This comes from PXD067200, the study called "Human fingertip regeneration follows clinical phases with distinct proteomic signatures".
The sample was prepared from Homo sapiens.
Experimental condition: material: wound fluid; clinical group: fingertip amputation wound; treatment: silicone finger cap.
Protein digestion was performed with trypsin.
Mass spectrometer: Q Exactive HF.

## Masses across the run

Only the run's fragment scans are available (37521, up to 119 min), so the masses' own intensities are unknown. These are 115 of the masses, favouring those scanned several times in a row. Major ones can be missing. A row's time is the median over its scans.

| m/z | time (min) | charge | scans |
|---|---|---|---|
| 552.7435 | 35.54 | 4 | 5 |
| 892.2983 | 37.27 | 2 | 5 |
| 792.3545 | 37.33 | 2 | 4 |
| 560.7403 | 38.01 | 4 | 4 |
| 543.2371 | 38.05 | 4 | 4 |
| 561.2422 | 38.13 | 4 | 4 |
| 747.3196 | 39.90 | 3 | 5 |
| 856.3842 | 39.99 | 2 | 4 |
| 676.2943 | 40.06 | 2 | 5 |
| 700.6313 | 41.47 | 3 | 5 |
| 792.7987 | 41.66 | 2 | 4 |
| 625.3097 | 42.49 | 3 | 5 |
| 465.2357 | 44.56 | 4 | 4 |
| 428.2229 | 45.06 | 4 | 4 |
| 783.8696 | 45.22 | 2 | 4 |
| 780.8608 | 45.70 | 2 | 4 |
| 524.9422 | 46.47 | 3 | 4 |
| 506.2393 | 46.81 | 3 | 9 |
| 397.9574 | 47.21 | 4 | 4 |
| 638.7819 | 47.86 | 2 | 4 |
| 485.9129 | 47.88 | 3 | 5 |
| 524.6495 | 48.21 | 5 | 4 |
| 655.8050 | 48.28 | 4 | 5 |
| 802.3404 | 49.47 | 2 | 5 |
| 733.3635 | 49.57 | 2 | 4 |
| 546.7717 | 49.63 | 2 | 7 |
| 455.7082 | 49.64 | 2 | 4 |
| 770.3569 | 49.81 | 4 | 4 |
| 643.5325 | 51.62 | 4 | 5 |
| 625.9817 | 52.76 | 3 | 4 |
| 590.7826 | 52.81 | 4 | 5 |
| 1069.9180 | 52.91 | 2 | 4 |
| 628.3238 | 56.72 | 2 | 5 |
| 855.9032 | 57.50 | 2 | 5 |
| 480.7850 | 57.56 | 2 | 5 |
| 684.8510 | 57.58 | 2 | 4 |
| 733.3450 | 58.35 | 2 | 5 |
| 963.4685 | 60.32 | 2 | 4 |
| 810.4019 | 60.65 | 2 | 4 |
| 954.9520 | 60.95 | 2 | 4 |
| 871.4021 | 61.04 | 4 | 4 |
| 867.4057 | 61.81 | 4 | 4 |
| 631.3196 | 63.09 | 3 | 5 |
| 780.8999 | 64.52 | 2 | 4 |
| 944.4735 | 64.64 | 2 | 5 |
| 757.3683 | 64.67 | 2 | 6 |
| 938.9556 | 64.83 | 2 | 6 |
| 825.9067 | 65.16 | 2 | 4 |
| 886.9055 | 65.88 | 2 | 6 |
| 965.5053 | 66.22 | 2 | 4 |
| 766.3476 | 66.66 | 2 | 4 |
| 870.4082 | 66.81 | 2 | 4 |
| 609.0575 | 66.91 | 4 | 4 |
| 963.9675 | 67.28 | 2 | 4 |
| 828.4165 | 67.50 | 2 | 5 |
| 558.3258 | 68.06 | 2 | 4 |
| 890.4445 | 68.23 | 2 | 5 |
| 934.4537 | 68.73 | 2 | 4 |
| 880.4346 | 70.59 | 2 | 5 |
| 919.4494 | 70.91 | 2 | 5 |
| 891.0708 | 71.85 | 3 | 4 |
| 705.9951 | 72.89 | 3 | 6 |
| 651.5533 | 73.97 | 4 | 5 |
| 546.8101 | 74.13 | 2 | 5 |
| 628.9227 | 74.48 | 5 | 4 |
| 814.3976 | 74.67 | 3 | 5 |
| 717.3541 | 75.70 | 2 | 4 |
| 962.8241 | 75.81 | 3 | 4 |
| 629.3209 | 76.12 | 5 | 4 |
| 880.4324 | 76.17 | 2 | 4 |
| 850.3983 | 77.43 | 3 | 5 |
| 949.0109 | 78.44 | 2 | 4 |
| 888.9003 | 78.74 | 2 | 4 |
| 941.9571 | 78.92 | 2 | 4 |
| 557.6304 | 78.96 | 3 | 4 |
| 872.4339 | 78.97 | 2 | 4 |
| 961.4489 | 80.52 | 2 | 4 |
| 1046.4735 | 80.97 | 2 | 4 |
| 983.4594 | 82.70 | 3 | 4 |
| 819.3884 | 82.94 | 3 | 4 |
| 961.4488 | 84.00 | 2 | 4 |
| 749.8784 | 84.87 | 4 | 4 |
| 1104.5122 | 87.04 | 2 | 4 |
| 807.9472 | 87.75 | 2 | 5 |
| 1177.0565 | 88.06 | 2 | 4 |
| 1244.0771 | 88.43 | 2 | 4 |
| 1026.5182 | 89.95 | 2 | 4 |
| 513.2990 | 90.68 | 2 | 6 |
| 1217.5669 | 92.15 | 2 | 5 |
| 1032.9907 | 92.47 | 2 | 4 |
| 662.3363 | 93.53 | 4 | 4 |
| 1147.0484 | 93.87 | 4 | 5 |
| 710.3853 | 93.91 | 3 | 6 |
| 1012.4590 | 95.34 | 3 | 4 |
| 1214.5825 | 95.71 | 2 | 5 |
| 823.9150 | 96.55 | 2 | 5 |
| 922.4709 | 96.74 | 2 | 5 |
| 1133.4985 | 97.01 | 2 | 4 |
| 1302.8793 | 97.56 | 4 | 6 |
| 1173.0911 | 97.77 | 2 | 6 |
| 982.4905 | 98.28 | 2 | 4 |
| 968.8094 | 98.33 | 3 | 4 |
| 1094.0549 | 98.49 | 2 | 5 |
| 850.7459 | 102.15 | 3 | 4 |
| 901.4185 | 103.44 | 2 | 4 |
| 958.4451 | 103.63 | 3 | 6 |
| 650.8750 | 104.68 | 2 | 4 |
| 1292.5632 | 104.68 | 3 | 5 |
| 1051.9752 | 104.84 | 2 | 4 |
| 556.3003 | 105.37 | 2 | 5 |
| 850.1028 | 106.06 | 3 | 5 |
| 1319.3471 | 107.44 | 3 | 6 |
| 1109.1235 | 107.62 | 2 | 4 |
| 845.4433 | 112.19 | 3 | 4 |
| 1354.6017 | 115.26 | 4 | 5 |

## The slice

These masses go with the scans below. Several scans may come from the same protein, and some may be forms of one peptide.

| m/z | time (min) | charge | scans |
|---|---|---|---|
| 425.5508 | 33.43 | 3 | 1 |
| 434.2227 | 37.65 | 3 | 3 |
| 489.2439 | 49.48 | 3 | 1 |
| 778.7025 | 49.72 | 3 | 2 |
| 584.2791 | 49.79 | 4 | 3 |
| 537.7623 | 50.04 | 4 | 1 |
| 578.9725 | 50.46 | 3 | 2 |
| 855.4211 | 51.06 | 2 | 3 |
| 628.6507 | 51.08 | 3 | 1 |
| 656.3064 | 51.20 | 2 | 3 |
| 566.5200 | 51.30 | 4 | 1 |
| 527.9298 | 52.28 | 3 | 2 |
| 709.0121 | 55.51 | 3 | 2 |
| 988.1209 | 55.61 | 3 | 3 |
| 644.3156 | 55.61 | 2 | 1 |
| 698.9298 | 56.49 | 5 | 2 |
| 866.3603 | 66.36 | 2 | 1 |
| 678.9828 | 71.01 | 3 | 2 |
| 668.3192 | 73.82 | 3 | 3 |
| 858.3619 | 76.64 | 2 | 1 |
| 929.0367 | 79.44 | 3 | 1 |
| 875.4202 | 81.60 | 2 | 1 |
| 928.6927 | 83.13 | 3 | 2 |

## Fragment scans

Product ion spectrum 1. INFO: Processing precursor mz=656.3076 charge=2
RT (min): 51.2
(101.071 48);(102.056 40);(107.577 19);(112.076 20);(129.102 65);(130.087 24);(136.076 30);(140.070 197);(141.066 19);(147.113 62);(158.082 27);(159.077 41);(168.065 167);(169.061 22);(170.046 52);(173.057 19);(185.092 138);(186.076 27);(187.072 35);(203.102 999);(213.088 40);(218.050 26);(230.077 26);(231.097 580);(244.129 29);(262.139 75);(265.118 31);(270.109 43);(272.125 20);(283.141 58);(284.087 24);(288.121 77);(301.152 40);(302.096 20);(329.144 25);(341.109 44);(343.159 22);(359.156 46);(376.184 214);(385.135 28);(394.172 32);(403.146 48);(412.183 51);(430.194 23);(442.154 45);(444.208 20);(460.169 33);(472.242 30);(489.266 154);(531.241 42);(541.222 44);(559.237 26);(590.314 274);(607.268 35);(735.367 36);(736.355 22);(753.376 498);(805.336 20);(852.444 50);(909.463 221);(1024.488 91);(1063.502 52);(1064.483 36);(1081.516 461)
Peptide call: TEGDGVYTLNDK [0.99]
From: Haptoglobin (HP, P00738) (or a close relative)
Peaks accounted for:
102.06	Imm-E
129.10	y1-H2O+
130.09	y1-NH3+
136.08	Imm-Y
147.11	y1+
159.08	internal-EG-CO
169.06	internal-EG-H2O
173.06	internal-GD
187.07	internal-EG
203.10	a2+
213.09	b2-H2O+
230.08	internal-ND
231.10	b2+
244.13	y2-H2O+
262.14	y2+
265.12	internal-YT
270.11	b3-H2O+
272.13	internal-DGV
284.09	internal-EGD-H2O
288.12	b3+
302.10	internal-EGD
329.14	internal-GDGV
343.16	internal-LND
359.16	y3-NH3+
376.18	y3+
385.14	b4-H2O+
403.15	b4+
442.15	b5-H2O+
444.21	internal-TLND
460.17	b5+
472.24	y4-NH3+
489.27	y4+
531.24	a6+
541.22	b6-H2O+
559.24	b6+
590.31	y5+
735.37	y6-H2O+
736.36	y6-NH3+
753.38	y6+
805.34	b8-H2O+
852.44	y7+
909.46	y8+
1024.49	y9+
1063.50	y10-H2O+
1064.48	y10-NH3+
1081.52	y10+

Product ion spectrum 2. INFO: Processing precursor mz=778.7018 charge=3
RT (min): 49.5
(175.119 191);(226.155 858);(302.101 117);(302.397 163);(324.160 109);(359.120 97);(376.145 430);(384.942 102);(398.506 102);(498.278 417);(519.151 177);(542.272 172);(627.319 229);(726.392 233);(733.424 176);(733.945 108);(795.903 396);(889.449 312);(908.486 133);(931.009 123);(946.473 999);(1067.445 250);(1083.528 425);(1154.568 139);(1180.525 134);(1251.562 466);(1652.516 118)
Peptide call: ADDGC(+57.02)PKPPEIAHGYVEHSVR [0.99]
From: Haptoglobin (HP, P00738)
Peaks accounted for:
175.12	y1+
226.16	internal-PK
302.10	b3+
359.12	b4+
498.28	y4+
519.15	b5+
542.27	y9++
627.32	y5+
726.39	y6+
795.90	y14++
889.45	y7+
908.49	y16++
946.47	y8+
1067.45	b10+
1083.53	y9+
1154.57	y10+
1180.53	b11+
1251.56	b12+

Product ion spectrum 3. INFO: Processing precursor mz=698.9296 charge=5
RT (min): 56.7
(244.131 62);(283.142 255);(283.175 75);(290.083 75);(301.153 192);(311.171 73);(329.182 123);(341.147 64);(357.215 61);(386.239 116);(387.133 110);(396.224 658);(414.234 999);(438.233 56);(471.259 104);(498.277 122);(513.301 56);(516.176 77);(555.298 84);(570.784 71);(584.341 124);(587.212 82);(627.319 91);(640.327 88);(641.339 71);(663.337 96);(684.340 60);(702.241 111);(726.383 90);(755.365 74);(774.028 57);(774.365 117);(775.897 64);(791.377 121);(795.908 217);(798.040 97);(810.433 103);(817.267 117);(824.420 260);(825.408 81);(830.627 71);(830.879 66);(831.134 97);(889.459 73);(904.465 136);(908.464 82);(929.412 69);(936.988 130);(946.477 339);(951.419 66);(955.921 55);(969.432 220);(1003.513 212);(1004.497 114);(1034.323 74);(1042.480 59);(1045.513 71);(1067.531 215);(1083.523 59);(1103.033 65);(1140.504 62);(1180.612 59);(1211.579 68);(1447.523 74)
Peptide call: AVGDKLPEC(+57.02)EADDGC(+57.02)PK(+58.01)PPEIAHGYVEHSVR [0.35]
From: Haptoglobin (HP, P00738), if the peptide is right
Peaks accounted for:
471.26	b5+
498.28	y4+
584.34	b6+
627.32	y5+
726.38	y6+
774.37	y20+++
795.91	y14++
798.04	y21+++
810.43	b8+
889.46	y7+
946.48	y8+
1083.52	y9+
1140.50	y30+++

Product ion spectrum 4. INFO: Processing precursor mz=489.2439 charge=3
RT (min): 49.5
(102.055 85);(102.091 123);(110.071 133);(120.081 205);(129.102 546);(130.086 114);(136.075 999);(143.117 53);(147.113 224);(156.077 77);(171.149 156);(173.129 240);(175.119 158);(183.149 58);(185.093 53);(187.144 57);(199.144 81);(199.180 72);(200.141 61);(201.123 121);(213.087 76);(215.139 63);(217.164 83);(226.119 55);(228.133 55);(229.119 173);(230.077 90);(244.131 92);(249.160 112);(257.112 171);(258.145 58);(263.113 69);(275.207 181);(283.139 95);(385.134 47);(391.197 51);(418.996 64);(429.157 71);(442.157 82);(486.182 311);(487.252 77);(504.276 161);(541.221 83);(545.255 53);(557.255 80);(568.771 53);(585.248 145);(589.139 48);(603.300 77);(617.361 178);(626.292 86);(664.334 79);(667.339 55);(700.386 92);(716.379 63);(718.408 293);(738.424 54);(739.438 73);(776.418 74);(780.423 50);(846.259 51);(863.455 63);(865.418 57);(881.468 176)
Peptide call: (+26.02)-TEGDGVYTLNDKK [0.85]
From: Haptoglobin (HP, P00738) (or a close relative)
Peaks accounted for:
102.06	Imm-E
129.10	y1-H2O+
130.09	y1-NH3+
136.08	Imm-Y
147.11	y1+
187.14	internal-TL-CO
215.14	internal-TL
228.13	internal-LN
229.12	a2+
230.08	internal-ND
244.13	y4-NH3++
257.11	b2+
275.21	y2+
429.16	b4+
486.18	b5+
487.25	y4-NH3+
504.28	y4+
557.26	a6+
585.25	b6+
617.36	y5+
718.41	y6+
863.46	y7-H2O+
881.47	y7+

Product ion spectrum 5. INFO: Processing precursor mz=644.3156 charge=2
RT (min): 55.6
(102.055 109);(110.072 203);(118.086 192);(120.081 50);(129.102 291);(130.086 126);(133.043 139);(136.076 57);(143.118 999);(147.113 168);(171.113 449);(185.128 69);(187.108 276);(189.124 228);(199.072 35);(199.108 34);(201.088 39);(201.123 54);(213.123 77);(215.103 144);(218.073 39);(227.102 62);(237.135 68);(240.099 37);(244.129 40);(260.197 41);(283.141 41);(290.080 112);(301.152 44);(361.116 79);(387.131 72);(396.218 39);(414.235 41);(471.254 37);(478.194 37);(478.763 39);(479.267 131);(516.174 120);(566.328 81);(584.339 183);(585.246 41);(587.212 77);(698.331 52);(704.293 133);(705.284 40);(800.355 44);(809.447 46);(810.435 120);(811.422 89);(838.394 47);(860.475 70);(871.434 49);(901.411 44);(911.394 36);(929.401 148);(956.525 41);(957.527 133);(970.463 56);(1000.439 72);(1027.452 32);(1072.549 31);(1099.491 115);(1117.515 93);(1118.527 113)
Peptide call: AVGDKLPEC(+57.02)EAV [0.99]
From: Haptoglobin (HP, P00738) (or a close relative)
Peaks accounted for:
102.06	Imm-E
118.09	y1+
133.04	Imm-C(cam)
143.12	a2+
171.11	b2+
189.12	y2+
199.11	internal-PE-CO
201.09	internal-EA
227.10	internal-PE
244.13	internal-DK
290.08	internal-EC(+57.02)
301.15	internal-GDK
361.12	internal-C(+57.02)EA
387.13	internal-PEC(+57.02)
414.24	internal-GDKL
471.25	b5+
478.19	y4+
516.17	internal-PEC(+57.02)E
566.33	b6-H2O+
584.34	b6+
587.21	internal-PEC(+57.02)EA
704.29	y6+
810.44	b8+
970.46	b9+
1099.49	b10+
1117.52	y10+
1118.53	y10+ isotope

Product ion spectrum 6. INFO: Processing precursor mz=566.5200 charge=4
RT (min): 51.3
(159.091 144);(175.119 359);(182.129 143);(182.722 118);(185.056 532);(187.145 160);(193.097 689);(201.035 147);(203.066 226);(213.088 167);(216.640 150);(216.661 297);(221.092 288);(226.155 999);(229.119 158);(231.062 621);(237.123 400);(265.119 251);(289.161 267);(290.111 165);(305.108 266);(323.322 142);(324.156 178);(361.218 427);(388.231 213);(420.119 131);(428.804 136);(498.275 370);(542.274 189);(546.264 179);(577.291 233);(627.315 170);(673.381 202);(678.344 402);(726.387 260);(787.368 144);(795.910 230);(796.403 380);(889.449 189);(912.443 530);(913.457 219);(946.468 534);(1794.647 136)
Compared with scan 2, the neutral mass is about 71.03 Da lighter. The peaks in common include that scan's y1+, y4+, y5+, y6+, y7+, y8+, y9++ and y14++. Shifted by that mass: scan 2's b3+ to 231.06 (b2+ here).
Peptide call: DDGC(+57.02)PKPPEIAHGYVEHSVR [0.99]
From: Haptoglobin (HP, P00738)
Peaks accounted for:
175.12	y1+
203.07	a2+
231.06	b2+
324.16	internal-PPE
361.22	y3+
498.28	y4+
542.27	y9++
627.32	y5+
678.34	y18+++
726.39	y6+
795.91	y14++
889.45	y7+
946.47	y8+

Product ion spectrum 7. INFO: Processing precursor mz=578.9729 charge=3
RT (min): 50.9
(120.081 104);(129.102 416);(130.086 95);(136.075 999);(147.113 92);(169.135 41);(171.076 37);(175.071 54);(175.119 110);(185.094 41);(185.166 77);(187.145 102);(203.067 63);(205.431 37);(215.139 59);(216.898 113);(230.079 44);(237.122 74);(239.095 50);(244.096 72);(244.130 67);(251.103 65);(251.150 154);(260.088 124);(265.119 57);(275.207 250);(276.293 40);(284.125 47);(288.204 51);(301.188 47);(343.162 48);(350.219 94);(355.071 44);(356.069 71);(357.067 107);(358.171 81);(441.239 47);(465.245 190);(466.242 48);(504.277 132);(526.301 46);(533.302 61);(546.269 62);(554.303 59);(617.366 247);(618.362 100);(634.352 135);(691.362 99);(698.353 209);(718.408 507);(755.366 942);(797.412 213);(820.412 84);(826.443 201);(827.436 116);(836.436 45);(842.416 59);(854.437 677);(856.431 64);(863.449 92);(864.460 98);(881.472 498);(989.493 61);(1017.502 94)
Compared with scan 4, this peptide measures about 269.19 Da heavier. Shared peaks include scan 4's y1+, y2+, y4+, y5+, y6+ and y7+. Moved by the same mass: scan 4's b2+ to 526.30 (b4+ here), b4+ to 698.35 (b6+ here), b5+ to 755.37 (b7+ here), b6+ to 854.44 (b8+ here).
Peptide call: (+26.02)-LRTEGDGVYTLNDKK [0.75]
From: Haptoglobin (HP, P00738) (or a close relative), if the peptide is right
Peaks accounted for:
129.10	y1-H2O+
130.09	y1-NH3+
136.08	Imm-Y
147.11	y1+
187.15	internal-TL-CO
215.14	internal-TL
230.08	internal-ND
237.12	internal-YT-CO
244.13	y4-NH3++
265.12	internal-YT
275.21	y2+
343.16	internal-LND
358.17	internal-NDK
441.24	y7++
504.28	y4+
526.30	b4+
617.37	y5+
698.35	b6+
718.41	y6+
755.37	b7+
826.44	a8+
836.44	b8-H2O+
854.44	b8+
863.45	y7-H2O+
864.46	y7-H2O+ isotope
881.47	y7+
1017.50	b9+

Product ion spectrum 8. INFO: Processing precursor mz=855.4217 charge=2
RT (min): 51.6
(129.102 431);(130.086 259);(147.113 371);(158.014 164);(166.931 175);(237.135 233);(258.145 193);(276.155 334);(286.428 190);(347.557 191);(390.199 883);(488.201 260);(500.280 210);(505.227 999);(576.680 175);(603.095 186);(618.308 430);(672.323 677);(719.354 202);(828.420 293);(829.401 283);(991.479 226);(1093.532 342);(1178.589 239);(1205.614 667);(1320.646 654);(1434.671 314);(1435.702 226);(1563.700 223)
Peptide call: LRTEGDGVYTLN(+0.98)NEK [0.95]
From: Haptoglobin (HP, P00738)
Peaks accounted for:
129.10	y1-H2O+
130.09	y1-NH3+
147.11	y1+
258.15	y2-H2O+
276.16	y2+
390.20	y3+
488.20	y4-NH3+
500.28	b4+
505.23	y4+
618.31	y5+
672.32	b6+
719.35	y6+
828.42	b8+
991.48	b9+
1205.61	b11+
1320.65	b12+
1434.67	b13+
1563.70	b14+

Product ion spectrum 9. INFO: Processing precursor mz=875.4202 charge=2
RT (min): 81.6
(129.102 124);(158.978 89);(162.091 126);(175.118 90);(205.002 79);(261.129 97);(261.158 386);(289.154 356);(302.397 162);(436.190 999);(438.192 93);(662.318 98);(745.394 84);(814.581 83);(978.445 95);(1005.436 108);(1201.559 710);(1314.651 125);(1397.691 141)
Peptide call: (+26.02)-YVM(+15.99)LPVADQDQC(+57.02)IR [0.35]
From: Haptoglobin (HP, P00738), if the peptide is right
Peaks accounted for:
162.09	a1+
175.12	y1+
261.13	internal-M(+15.99)L
261.16	a2+
289.15	b2+
436.19	b3+
745.39	b6+
1005.44	y8+
1201.56	y10+
1314.65	y11+
1397.69	y12-CH4SO+

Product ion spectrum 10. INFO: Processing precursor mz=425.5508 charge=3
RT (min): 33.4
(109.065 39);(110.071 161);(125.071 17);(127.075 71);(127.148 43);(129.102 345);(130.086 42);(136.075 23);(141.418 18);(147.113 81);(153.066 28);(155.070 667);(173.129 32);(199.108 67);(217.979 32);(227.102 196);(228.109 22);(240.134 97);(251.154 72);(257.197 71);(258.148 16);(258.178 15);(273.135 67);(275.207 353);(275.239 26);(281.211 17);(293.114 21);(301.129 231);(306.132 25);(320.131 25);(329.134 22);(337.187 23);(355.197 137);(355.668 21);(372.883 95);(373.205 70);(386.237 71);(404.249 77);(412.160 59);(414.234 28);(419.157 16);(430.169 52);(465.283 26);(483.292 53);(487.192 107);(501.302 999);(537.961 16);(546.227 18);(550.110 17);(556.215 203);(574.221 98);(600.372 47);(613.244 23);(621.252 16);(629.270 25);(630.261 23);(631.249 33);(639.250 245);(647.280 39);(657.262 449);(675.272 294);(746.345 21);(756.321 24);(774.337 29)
Peptide call: HYEGSTVPEKK [0.99]
From: Haptoglobin (HP, P00738)
Peaks accounted for:
110.07	Imm-H
129.10	y1-H2O+
130.09	y1-NH3+
136.08	Imm-Y
147.11	y1+
199.11	internal-PE-CO
227.10	internal-PE
251.15	y4++
257.20	y2-H2O+
258.18	y2-NH3+
273.14	a2+
275.21	y2+
293.11	internal-YE
301.13	b2+
329.13	b6-H2O++
337.19	internal-PEK-H2O
355.20	internal-PEK
386.24	y3-H2O+
404.25	y3+
412.16	b3-H2O+
414.23	y8-H2O++
430.17	b3+
483.29	y4-H2O+
487.19	b4+
501.30	y4+
546.23	a5+
556.22	b5-H2O+
574.22	b5+
600.37	y5+
647.28	a6+
657.26	b6-H2O+
675.27	b6+
746.35	a7+
774.34	b7+

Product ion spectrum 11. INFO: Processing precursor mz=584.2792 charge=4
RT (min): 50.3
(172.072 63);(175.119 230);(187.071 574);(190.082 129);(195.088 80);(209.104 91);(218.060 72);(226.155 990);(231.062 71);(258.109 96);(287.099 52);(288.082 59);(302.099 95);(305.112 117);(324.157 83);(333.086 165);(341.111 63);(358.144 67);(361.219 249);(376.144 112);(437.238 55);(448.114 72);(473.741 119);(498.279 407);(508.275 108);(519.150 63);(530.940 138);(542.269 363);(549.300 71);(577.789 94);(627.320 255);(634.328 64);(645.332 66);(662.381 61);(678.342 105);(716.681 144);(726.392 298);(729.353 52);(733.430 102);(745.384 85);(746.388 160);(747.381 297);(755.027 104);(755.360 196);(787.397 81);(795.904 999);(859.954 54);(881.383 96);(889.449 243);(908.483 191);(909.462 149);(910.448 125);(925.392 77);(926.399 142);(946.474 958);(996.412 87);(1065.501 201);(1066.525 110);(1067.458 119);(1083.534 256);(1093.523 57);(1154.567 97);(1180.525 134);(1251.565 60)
The same neutral mass as scan 2, in a different charge state. Recurring here: that scan's y6+, y7+, y8+, y9+, y9++, y10+, y14++ and y16++.
Peptide call: ADDGC(+57.02)PKPPEIAHGYVEHSVR [0.99]
From: Haptoglobin (HP, P00738)
Peaks accounted for:
175.12	y1+
187.07	b2+
195.09	internal-HG
209.10	internal-AH
218.06	internal-GC(+57.02)
226.16	internal-PK
231.06	internal-DD
288.08	internal-DDG
302.10	b3+
324.16	internal-PPE
333.09	internal-DGC(+57.02)
341.11	b4-H2O+
361.22	y3+
437.24	internal-PPEI
448.11	internal-DDGC(+57.02)
473.74	y8++
498.28	y4+
508.28	internal-PPEIA
519.15	b5+
530.94	y14+++
542.27	y9++
549.30	internal-PKPPE
577.79	y10++
627.32	y5+
634.33	y11++
645.33	internal-PPEIAH
678.34	y18+++
716.68	y19+++
726.39	y6+
747.38	y13++
755.03	y20+++
755.36	y20+++ isotope
787.40	y14-NH3++
795.90	y14++
859.95	y15++
889.45	y7+
908.48	y16++
946.47	y8+
1067.46	b10+
1083.53	y9+
1154.57	y10+
1180.53	b11+
1251.57	b12+

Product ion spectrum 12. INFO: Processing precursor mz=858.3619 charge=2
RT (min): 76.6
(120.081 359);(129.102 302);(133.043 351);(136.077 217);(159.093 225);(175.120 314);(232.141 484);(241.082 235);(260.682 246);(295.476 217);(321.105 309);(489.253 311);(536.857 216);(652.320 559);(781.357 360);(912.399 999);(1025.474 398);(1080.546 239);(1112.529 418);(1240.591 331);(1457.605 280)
Peptide call: EEGC(+57.02)QSLMEYAWGR [0.99]
From: p53 apoptosis effector related to PMP-22 (PERP, Q96FX8)
Peaks accounted for:
133.04	Imm-C(cam)
136.08	Imm-Y
159.09	Imm-W
175.12	y1+
232.14	y2+
241.08	b2-H2O+
489.25	y4+
652.32	y5+
781.36	y6+
912.40	y7+
1025.47	y8+
1112.53	y9+
1240.59	y10+
1457.61	y12+

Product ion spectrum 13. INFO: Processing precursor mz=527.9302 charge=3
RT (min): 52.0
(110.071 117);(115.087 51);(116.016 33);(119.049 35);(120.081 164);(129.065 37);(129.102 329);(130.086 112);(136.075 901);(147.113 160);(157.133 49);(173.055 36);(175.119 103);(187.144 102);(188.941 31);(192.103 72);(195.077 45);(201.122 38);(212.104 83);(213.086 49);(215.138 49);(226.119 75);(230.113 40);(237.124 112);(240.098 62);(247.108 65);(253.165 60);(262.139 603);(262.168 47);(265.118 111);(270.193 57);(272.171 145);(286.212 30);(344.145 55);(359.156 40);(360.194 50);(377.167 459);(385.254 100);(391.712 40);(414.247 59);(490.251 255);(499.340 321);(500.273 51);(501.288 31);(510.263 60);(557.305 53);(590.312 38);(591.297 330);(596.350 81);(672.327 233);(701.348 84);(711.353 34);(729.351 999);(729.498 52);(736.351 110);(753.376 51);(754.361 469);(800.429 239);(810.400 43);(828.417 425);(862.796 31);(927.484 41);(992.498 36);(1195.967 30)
Peptide call: LRTEGDGVYTLN(+0.98)DK [0.99]
From: Haptoglobin (HP, P00738) (or a close relative)
Peaks accounted for:
129.10	y1-H2O+
130.09	y1-NH3+
136.08	Imm-Y
147.11	y1+
173.06	internal-GD
187.14	internal-TL-CO
215.14	internal-TL
237.12	internal-YT-CO
247.11	internal-YT-H2O
253.17	b2-NH3+
262.14	y2+
265.12	internal-YT
270.19	b2+
344.15	internal-LN(+0.98)D
359.16	y3-H2O+
377.17	y3+
490.25	y4+
557.31	b5+
591.30	y5+
672.33	b6+
729.35	b7+
736.35	y6-H2O+
754.36	y6+
800.43	a8+
828.42	b8+

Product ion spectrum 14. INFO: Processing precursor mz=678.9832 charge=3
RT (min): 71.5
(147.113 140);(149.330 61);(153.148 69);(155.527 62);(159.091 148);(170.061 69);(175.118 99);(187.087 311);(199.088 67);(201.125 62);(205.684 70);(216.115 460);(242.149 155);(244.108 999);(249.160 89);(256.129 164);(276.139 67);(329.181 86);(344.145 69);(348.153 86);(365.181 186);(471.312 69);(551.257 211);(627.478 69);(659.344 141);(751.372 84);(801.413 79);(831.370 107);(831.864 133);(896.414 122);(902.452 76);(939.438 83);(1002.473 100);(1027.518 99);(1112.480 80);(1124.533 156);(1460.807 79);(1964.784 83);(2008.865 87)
Peptide call: GWLQSSDHGQTSSLWW(+31.99)K [0.40]
From: p53 apoptosis effector related to PMP-22 (PERP, Q96FX8), if the peptide is right
Peaks accounted for:
147.11	y1+
159.09	Imm-W
216.12	a2+
242.15	internal-LQ
244.11	b2+
276.14	y3++
329.18	internal-LQS
348.15	y2-NH3+
365.18	y2+
551.26	y3+
751.37	y5+
831.37	y14-NH3++
896.41	y15++
1124.53	y9+

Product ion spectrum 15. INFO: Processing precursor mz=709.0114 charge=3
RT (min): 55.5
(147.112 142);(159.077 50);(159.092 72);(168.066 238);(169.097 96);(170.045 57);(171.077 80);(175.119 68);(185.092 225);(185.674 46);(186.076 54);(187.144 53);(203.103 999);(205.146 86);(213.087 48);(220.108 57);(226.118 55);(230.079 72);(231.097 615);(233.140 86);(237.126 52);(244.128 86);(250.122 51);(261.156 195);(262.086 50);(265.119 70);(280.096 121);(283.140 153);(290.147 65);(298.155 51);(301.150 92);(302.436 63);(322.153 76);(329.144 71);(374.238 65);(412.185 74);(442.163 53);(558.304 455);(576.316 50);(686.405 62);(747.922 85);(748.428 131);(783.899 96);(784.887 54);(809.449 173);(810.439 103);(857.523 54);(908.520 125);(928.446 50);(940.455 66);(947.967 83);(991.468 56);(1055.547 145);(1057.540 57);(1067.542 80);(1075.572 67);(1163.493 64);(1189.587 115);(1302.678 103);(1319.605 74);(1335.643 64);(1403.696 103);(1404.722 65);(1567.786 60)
Peptide call: TEGDGVYTLNNEKQW(+15.99)INK [0.90]
From: Haptoglobin (HP, P00738)
Peaks accounted for:
147.11	y1+
159.09	Imm-W
203.10	a2+
213.09	b2-H2O+
230.08	internal-GDG
231.10	b2+
244.13	y2-NH3+
261.16	y2+
329.14	internal-GDGV
374.24	y3+
558.30	y4-H2O+
576.32	y4+
783.90	y12++
947.97	y16++
1057.54	y8-H2O+
1189.59	y9+
1302.68	y10+

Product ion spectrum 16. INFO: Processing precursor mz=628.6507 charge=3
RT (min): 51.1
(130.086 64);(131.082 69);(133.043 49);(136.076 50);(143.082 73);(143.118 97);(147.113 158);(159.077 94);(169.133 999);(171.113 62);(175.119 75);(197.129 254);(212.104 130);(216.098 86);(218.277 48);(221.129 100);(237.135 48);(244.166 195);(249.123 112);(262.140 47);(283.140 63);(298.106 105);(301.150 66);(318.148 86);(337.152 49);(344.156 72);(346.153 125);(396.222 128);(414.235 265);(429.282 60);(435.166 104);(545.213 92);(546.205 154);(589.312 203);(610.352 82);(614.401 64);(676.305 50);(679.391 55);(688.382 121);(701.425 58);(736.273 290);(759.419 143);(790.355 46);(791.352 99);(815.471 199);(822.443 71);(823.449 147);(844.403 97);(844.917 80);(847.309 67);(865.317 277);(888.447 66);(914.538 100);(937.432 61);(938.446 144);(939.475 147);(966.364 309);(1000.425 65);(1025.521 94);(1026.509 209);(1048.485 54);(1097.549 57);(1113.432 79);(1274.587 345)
Peptide call: (+26.02)-AVGDKLPEC(+57.02)EAVC(+57.02)GKPK [0.85]
From: Haptoglobin (HP, P00738) (or a close relative)
Peaks accounted for:
130.09	y1-NH3+
133.04	Imm-C(cam)
147.11	y1+
169.13	a2+
197.13	b2+
244.17	y2+
301.15	internal-GDK
346.15	internal-C(+57.02)GK
414.24	internal-GDKL
429.28	y4+
589.31	y5+
610.35	b6+
688.38	y6+
759.42	y7+
844.40	y15++
1048.49	y9+
1274.59	y11+

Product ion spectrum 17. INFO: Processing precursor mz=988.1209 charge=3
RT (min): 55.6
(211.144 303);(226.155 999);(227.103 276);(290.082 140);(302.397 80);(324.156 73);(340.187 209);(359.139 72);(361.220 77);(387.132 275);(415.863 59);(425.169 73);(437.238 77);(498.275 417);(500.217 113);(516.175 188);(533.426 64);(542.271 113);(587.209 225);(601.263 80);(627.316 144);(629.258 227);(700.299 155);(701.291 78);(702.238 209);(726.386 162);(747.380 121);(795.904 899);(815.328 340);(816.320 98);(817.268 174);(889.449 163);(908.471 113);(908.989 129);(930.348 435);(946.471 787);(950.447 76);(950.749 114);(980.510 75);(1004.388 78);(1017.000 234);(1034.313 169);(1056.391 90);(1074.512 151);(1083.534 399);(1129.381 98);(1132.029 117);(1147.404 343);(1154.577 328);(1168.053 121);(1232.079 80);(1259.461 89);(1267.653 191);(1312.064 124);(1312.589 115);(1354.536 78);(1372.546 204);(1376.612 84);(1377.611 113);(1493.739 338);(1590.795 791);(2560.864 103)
Relative to scan 11, this peptide measures about 628.25 Da heavier. The peaks in common include that scan's y7+, y8+, y9+, y9++, y10+, y13++, y14++ and y16++. Moved by the same mass: that scan's b2+ to 815.33 (b7+ here), b3+ to 930.35 (b8+ here), b5+ to 1147.40 (b10+ here).
Peptide call: LPEC(+57.02)EADDGC(+57.02)PKPPEIAHGYVEHSVR [0.95]
From: Haptoglobin (HP, P00738)
Peaks accounted for:
211.14	b2+
226.16	internal-PK
227.10	internal-PE
290.08	internal-EC(+57.02)
324.16	internal-PPE
340.19	b3+
361.22	y3+
387.13	internal-PEC(+57.02)
437.24	internal-PPEI
498.28	y4+
500.22	b4+
516.18	internal-PEC(+57.02)E
542.27	y9++
587.21	internal-PEC(+57.02)EA
601.26	a5+
627.32	y5+
629.26	b5+
700.30	b6+
702.24	internal-PEC(+57.02)EAD
726.39	y6+
747.38	y13++
795.90	y14++
815.33	b7+
889.45	y7+
908.47	y16++
930.35	b8+
946.47	y8+
1017.00	y18++
1074.51	y19++
1083.53	y9+
1129.38	b10-H2O+
1132.03	y20++
1147.40	b10+
1154.58	y10+
1232.08	y22++
1267.65	y11+
1312.06	y23++
1354.54	b12-H2O+
1372.55	b12+
1376.61	y24++
1493.74	y13+
1590.80	y14+

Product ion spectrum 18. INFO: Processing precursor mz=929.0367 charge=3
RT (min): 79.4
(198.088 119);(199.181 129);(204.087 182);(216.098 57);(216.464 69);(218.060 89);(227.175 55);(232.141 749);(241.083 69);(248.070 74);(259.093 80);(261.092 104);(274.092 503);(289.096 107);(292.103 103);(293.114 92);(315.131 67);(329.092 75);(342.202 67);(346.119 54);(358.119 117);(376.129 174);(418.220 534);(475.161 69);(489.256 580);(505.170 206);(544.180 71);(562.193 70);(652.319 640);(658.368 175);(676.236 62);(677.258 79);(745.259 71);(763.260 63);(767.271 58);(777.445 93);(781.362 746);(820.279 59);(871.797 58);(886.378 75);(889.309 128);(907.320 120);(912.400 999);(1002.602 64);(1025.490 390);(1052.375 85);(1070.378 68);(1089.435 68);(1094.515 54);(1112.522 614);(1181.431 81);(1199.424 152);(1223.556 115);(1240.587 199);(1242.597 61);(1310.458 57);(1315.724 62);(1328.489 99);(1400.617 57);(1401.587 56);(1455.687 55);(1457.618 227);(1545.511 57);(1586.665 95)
Relative to scan 12, the neutral mass is about 1069.38 Da heavier. Shared peaks include that scan's y4+, y5+, y6+, y7+, y8+, y9+, y10+ and y12+.
Peptide call: C(+57.02)SQEGGGSGSYEEGC(+57.02)QSLMEYAWGR [0.99]
From: p53 apoptosis effector related to PMP-22 (PERP, Q96FX8)
Peaks accounted for:
198.09	internal-SQ-H2O
216.10	internal-SQ
218.06	internal-GC(+57.02)
232.14	y2+
241.08	internal-EE-H2O
248.07	b2+
259.09	internal-EE
261.09	internal-ME
289.10	internal-C(+57.02)Q
293.11	internal-YE
315.13	internal-QEG
346.12	internal-GC(+57.02)Q
358.12	b3-H2O+
376.13	b3+
418.22	y3+
475.16	internal-EGC(+57.02)Q
489.26	y4+
505.17	b4+
544.18	b5-H2O+
562.19	b5+
652.32	y5+
676.24	b7+
745.26	b8-H2O+
763.26	b8+
781.36	y6+
820.28	b9+
889.31	b10-H2O+
907.32	b10+
912.40	y7+
1025.49	y8+
1052.38	b11-H2O+
1070.38	b11+
1094.52	y9-H2O+
1112.52	y9+
1181.43	b12-H2O+
1199.42	b12+
1223.56	y10-NH3+
1240.59	y10+
1310.46	b13-H2O+
1328.49	b13+
1400.62	y11+
1457.62	y12+
1545.51	b15+
1586.67	y13+

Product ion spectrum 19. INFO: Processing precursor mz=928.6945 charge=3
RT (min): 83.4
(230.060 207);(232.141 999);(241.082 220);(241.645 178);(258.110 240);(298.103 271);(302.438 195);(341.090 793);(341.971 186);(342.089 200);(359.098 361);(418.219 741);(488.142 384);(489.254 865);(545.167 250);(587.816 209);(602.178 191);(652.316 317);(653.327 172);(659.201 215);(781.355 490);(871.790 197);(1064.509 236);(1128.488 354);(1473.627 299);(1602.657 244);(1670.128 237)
Relative to scan 18, the neutral mass is about 1.03 Da lighter. The peaks in common include that scan's y2+, y3+, y4+, y5+ and y6+.
Peptide call: C(+57.02)SQ(-17.03)EGGGSGSYEEGC(+57.02)QSLM(+15.99)EYAWGR [0.75]
From: p53 apoptosis effector related to PMP-22 (PERP, Q96FX8), if the peptide is right
Peaks accounted for:
230.06	b2-H2O+
232.14	y2+
241.08	internal-Q(-17.03)E
298.10	internal-Q(-17.03)EG
341.09	b3-H2O+
359.10	b3+
418.22	y3+
488.14	b4+
489.25	y4+
545.17	b5+
602.18	b6+
652.32	y5+
659.20	b7+
781.36	y6+
1064.51	y9-CH4SO+
1128.49	y9+
1473.63	y12+
1602.66	y13+

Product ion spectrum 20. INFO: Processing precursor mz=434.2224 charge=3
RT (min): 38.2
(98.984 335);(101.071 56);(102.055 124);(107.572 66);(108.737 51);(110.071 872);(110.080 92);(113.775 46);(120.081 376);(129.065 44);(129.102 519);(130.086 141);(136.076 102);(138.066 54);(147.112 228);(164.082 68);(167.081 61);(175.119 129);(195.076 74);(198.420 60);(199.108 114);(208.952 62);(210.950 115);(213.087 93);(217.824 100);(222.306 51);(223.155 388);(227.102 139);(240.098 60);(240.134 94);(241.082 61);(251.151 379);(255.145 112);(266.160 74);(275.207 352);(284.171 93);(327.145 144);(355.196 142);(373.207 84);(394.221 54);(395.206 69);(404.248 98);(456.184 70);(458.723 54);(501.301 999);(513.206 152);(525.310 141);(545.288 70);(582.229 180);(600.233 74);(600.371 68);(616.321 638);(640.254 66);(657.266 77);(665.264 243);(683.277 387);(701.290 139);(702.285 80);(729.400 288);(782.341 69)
Relative to scan 10, the neutral mass is about 26.01 Da heavier. Recurring here: scan 10's y1+, y2+, y3+, y4+, y4++ and y5+. Shifted by that mass: that scan's b2+ to 327.15, b3+ to 456.18, b4+ to 513.21, b5+ to 600.23, b6+ to 701.29.
Peptide call: (+26.02)-HYEGSTVPEKK [0.80]
From: Haptoglobin (HP, P00738), if the peptide is right
Peaks accounted for:
102.06	Imm-E
110.07	Imm-H
129.10	y1-H2O+
130.09	y1-NH3+
136.08	Imm-Y
147.11	y1+
164.08	b1+
199.11	internal-PE-CO
227.10	internal-PE
251.15	y4++
275.21	y2+
327.15	b2+
355.20	internal-PEK
404.25	y3+
456.18	b3+
501.30	y4+
513.21	b4+
582.23	b5-H2O+
600.23	b5+
600.37	y5+
683.28	b6-H2O+
701.29	b6+
782.34	b7-H2O+

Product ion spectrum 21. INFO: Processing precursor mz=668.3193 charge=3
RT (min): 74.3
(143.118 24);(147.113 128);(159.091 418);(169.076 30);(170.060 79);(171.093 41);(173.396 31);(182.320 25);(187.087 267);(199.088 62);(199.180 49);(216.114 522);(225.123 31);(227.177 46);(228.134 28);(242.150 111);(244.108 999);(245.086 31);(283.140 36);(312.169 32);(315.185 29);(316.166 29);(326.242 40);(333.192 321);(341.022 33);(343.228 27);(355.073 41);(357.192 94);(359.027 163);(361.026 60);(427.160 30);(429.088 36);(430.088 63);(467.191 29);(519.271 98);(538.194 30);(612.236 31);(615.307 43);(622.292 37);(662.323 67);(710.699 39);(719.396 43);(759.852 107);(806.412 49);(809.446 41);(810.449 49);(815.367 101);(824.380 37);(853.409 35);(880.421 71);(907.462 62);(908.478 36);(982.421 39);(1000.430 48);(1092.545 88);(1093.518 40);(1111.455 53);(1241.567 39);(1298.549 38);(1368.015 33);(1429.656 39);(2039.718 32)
Peptide call: GWLQSSDHGQTSSLWWK [0.98]
From: p53 apoptosis effector related to PMP-22 (PERP, Q96FX8)
Peaks accounted for:
147.11	y1+
159.09	Imm-W
216.11	a2+
242.15	internal-LQ
244.11	b2+
316.17	y2-NH3+
333.19	y2+
357.19	b3+
519.27	y3+
615.31	y10++
759.85	y13++
806.41	y6+
815.37	y14-NH3++
880.42	y15++
907.46	y7+
1092.55	y9+

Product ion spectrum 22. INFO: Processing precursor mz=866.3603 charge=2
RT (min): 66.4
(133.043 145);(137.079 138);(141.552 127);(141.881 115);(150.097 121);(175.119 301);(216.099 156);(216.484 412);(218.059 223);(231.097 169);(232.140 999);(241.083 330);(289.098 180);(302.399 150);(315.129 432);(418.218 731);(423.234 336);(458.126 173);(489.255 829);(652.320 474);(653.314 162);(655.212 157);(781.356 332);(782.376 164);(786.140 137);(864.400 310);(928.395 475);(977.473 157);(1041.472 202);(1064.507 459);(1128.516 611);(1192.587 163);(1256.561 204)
Relative to scan 12, the neutral mass is about 16.00 Da heavier. Recurring here: that scan's y1+, y2+, y4+, y5+ and y6+. Shifted by that mass: scan 12's y7+ to 928.40, y8+ to 1041.47, y9+ to 1128.52, y10+ to 1256.56.
Peptide call: EEGC(+57.02)QSLM(+15.99)EYAWGR [0.99]
From: p53 apoptosis effector related to PMP-22 (PERP, Q96FX8)
Peaks accounted for:
133.04	Imm-C(cam)
175.12	y1+
216.10	internal-QS
218.06	internal-GC(+57.02)
231.10	a2+
232.14	y2+
241.08	b2-H2O+
289.10	internal-C(+57.02)Q
418.22	y3+
458.13	b4-H2O+
489.26	y4+
652.32	y5+
781.36	y6+
864.40	y7-CH4SO+
928.40	y7+
1041.47	y8+
1064.51	y9-CH4SO+
1128.52	y9+
1256.56	y10+

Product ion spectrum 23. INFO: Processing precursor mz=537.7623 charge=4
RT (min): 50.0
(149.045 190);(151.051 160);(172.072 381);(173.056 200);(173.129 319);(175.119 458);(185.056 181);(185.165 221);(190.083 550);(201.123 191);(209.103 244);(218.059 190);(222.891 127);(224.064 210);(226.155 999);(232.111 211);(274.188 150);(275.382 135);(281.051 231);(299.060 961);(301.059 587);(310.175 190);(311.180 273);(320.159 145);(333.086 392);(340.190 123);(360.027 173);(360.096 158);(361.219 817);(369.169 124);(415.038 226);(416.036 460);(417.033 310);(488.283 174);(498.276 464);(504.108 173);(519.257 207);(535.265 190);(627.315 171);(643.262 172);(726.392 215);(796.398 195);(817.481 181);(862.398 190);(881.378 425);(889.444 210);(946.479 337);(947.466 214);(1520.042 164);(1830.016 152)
Against scan 6, this peptide measures about 115.03 Da lighter. Recurring here: scan 6's y1+, y3+, y4+, y5+, y6+, y7+ and y8+.
Peptide call: DGC(+57.02)PKPPEIAHGYVEHSVR [0.99]
From: Haptoglobin (HP, P00738)
Peaks accounted for:
173.06	b2+
175.12	y1+
274.19	y2+
320.16	internal-GYV
333.09	b3+
361.22	y3+
498.28	y4+
627.32	y5+
726.39	y6+
881.38	b8+
889.44	y7+
946.48	y8+

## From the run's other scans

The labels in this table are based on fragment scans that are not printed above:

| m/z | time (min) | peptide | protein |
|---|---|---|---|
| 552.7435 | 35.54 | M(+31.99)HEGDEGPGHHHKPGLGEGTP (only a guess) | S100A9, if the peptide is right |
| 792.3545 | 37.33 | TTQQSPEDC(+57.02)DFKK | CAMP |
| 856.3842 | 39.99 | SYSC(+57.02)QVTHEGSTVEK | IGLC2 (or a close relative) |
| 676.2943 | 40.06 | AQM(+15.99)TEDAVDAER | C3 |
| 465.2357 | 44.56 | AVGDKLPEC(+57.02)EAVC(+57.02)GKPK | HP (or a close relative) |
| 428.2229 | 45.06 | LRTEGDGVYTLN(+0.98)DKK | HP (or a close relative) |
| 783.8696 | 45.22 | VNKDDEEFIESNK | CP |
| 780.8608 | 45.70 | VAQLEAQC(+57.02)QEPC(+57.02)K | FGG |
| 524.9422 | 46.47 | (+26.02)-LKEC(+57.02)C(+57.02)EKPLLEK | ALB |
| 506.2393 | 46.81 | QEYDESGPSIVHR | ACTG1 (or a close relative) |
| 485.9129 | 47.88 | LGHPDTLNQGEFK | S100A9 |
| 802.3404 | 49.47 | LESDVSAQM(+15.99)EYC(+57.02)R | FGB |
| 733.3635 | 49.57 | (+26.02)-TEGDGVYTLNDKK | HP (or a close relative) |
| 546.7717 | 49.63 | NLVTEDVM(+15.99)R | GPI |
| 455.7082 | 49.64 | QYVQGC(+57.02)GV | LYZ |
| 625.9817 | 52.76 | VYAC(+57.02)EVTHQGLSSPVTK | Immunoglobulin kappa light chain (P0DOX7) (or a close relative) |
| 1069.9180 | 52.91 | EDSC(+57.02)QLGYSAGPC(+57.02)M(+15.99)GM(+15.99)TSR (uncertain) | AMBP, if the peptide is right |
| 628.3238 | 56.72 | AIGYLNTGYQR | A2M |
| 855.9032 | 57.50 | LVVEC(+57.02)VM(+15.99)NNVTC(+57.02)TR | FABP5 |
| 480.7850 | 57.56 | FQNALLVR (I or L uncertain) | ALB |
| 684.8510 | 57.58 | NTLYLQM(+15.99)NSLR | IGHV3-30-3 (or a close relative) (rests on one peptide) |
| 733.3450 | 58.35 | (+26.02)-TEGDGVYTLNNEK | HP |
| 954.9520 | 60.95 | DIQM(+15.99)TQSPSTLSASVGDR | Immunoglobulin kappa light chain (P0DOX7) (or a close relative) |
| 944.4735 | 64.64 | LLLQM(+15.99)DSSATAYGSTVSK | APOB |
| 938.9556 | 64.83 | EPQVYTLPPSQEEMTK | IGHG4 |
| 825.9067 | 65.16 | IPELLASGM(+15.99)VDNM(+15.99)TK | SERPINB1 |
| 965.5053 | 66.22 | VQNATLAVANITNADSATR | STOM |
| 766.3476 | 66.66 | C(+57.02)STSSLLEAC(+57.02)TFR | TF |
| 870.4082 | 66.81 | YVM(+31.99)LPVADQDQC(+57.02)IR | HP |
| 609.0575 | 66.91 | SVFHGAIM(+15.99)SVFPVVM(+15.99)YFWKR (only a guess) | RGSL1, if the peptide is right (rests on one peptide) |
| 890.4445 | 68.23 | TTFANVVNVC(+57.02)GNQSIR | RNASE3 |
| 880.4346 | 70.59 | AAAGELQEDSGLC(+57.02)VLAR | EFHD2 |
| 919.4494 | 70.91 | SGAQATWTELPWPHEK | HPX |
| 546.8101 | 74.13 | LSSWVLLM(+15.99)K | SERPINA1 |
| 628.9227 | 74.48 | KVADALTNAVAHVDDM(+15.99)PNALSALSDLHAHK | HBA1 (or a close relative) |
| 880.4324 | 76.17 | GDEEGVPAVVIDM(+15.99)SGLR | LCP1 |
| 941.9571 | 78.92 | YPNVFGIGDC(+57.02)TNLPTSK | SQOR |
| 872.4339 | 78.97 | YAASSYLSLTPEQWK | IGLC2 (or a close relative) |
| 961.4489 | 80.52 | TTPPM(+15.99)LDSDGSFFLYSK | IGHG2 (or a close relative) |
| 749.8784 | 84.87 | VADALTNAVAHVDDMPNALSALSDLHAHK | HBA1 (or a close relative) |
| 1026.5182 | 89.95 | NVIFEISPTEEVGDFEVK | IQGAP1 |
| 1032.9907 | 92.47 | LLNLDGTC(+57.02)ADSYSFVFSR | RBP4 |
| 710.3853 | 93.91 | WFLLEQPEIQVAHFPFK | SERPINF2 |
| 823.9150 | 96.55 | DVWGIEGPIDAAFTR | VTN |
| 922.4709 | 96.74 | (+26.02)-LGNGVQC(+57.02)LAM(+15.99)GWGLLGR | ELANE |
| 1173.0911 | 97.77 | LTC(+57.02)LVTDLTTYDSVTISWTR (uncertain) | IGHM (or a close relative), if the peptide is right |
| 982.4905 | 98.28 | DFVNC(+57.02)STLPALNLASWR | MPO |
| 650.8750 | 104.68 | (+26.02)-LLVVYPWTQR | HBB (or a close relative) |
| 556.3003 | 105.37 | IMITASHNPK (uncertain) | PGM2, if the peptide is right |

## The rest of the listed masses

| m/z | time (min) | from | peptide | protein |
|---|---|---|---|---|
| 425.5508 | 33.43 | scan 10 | HYEGSTVPEKK | HP |
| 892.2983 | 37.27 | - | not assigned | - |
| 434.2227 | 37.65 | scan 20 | (+26.02)-HYEGSTVPEKK (uncertain) | HP, if the peptide is right |
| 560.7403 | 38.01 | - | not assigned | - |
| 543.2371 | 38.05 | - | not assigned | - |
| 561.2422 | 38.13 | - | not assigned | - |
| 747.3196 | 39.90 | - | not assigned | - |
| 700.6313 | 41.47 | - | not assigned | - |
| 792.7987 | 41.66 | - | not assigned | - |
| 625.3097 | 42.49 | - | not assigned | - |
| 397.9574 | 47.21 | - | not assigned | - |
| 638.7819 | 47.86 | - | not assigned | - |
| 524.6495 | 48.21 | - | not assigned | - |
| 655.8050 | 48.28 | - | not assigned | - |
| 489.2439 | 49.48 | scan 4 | (+26.02)-TEGDGVYTLNDKK | HP (or a close relative) |
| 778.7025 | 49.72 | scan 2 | ADDGC(+57.02)PKPPEIAHGYVEHSVR | HP |
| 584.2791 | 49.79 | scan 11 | ADDGC(+57.02)PKPPEIAHGYVEHSVR | HP |
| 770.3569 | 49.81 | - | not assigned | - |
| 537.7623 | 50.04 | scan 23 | DGC(+57.02)PKPPEIAHGYVEHSVR | HP |
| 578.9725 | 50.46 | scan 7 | (+26.02)-LRTEGDGVYTLNDKK (uncertain) | HP (or a close relative), if the peptide is right |
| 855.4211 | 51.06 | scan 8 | LRTEGDGVYTLN(+0.98)NEK | HP |
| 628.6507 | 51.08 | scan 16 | (+26.02)-AVGDKLPEC(+57.02)EAVC(+57.02)GKPK | HP (or a close relative) |
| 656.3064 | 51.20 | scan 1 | TEGDGVYTLNDK | HP (or a close relative) |
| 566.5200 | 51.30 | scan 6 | DDGC(+57.02)PKPPEIAHGYVEHSVR | HP |
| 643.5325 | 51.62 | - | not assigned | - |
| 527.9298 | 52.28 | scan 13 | LRTEGDGVYTLN(+0.98)DK | HP (or a close relative) |
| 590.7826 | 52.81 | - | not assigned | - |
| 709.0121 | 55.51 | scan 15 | TEGDGVYTLNNEKQW(+15.99)INK | HP |
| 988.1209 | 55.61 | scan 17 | LPEC(+57.02)EADDGC(+57.02)PKPPEIAHGYVEHSVR | HP |
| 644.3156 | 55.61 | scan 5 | AVGDKLPEC(+57.02)EAV | HP (or a close relative) |
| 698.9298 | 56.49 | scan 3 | AVGDKLPEC(+57.02)EADDGC(+57.02)PK(+58.01)PPEIAHGYVEHSVR (only a guess) | HP, if the peptide is right |
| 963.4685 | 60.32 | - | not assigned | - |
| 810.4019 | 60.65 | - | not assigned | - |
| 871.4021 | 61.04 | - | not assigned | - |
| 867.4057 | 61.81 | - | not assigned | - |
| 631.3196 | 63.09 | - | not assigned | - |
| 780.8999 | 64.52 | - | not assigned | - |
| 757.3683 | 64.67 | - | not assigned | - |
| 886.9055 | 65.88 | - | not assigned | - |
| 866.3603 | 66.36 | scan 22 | EEGC(+57.02)QSLM(+15.99)EYAWGR | PERP |
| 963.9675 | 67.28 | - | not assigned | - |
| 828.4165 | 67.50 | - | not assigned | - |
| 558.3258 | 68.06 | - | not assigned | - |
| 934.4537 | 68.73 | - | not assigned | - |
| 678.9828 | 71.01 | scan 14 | GWLQSSDHGQTSSLWW(+31.99)K (only a guess) | PERP, if the peptide is right |
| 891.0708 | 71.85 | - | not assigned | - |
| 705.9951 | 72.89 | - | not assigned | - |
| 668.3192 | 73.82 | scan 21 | GWLQSSDHGQTSSLWWK | PERP |
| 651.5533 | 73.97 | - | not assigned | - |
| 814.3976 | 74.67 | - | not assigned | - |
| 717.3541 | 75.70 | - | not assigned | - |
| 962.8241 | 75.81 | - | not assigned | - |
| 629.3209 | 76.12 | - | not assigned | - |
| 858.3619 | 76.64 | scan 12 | EEGC(+57.02)QSLMEYAWGR | PERP |
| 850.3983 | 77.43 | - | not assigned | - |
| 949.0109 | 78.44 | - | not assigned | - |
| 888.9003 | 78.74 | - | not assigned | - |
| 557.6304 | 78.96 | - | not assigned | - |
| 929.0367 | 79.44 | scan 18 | C(+57.02)SQEGGGSGSYEEGC(+57.02)QSLMEYAWGR | PERP |
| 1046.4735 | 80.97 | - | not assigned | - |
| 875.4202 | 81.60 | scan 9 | (+26.02)-YVM(+15.99)LPVADQDQC(+57.02)IR (only a guess) | HP, if the peptide is right |
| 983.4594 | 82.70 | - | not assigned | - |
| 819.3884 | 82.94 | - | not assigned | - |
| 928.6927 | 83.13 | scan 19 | C(+57.02)SQ(-17.03)EGGGSGSYEEGC(+57.02)QSLM(+15.99)EYAWGR (uncertain) | PERP, if the peptide is right |
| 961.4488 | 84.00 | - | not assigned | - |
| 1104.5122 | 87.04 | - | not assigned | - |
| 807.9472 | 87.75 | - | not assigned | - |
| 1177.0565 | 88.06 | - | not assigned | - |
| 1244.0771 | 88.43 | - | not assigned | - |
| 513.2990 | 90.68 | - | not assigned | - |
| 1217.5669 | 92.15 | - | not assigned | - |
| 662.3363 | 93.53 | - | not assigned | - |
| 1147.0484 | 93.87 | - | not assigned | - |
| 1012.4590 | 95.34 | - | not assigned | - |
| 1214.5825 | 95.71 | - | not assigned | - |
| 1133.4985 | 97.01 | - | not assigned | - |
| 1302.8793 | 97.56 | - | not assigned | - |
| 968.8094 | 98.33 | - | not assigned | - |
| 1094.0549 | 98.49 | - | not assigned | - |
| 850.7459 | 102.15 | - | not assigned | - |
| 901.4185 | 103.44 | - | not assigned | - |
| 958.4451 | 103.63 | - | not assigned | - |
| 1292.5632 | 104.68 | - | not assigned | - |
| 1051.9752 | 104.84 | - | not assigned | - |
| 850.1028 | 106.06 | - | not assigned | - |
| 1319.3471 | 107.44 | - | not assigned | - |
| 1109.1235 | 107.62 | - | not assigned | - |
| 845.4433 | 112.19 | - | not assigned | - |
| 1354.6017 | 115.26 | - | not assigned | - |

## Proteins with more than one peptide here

- Scans 1, 2, 4, 5, 6, 8, 10, 11, 13, 15, 16, 17 and 23: 12 peptides of Haptoglobin (HP, P00738). These scans cover residues 29-49, 58-72, 83-108, 117-153 and 312-322 of its 406 residues. 5 of the peptides could also come from a close relative. Scans 3, 7, 9 and 20 may belong here too.
- Scans 12, 18, 21 and 22: 3 peptides of p53 apoptosis effector related to PMP-22 (PERP, Q96FX8). These scans cover residues 34-75 of its 193 residues. Scans 14 and 19 may belong here too.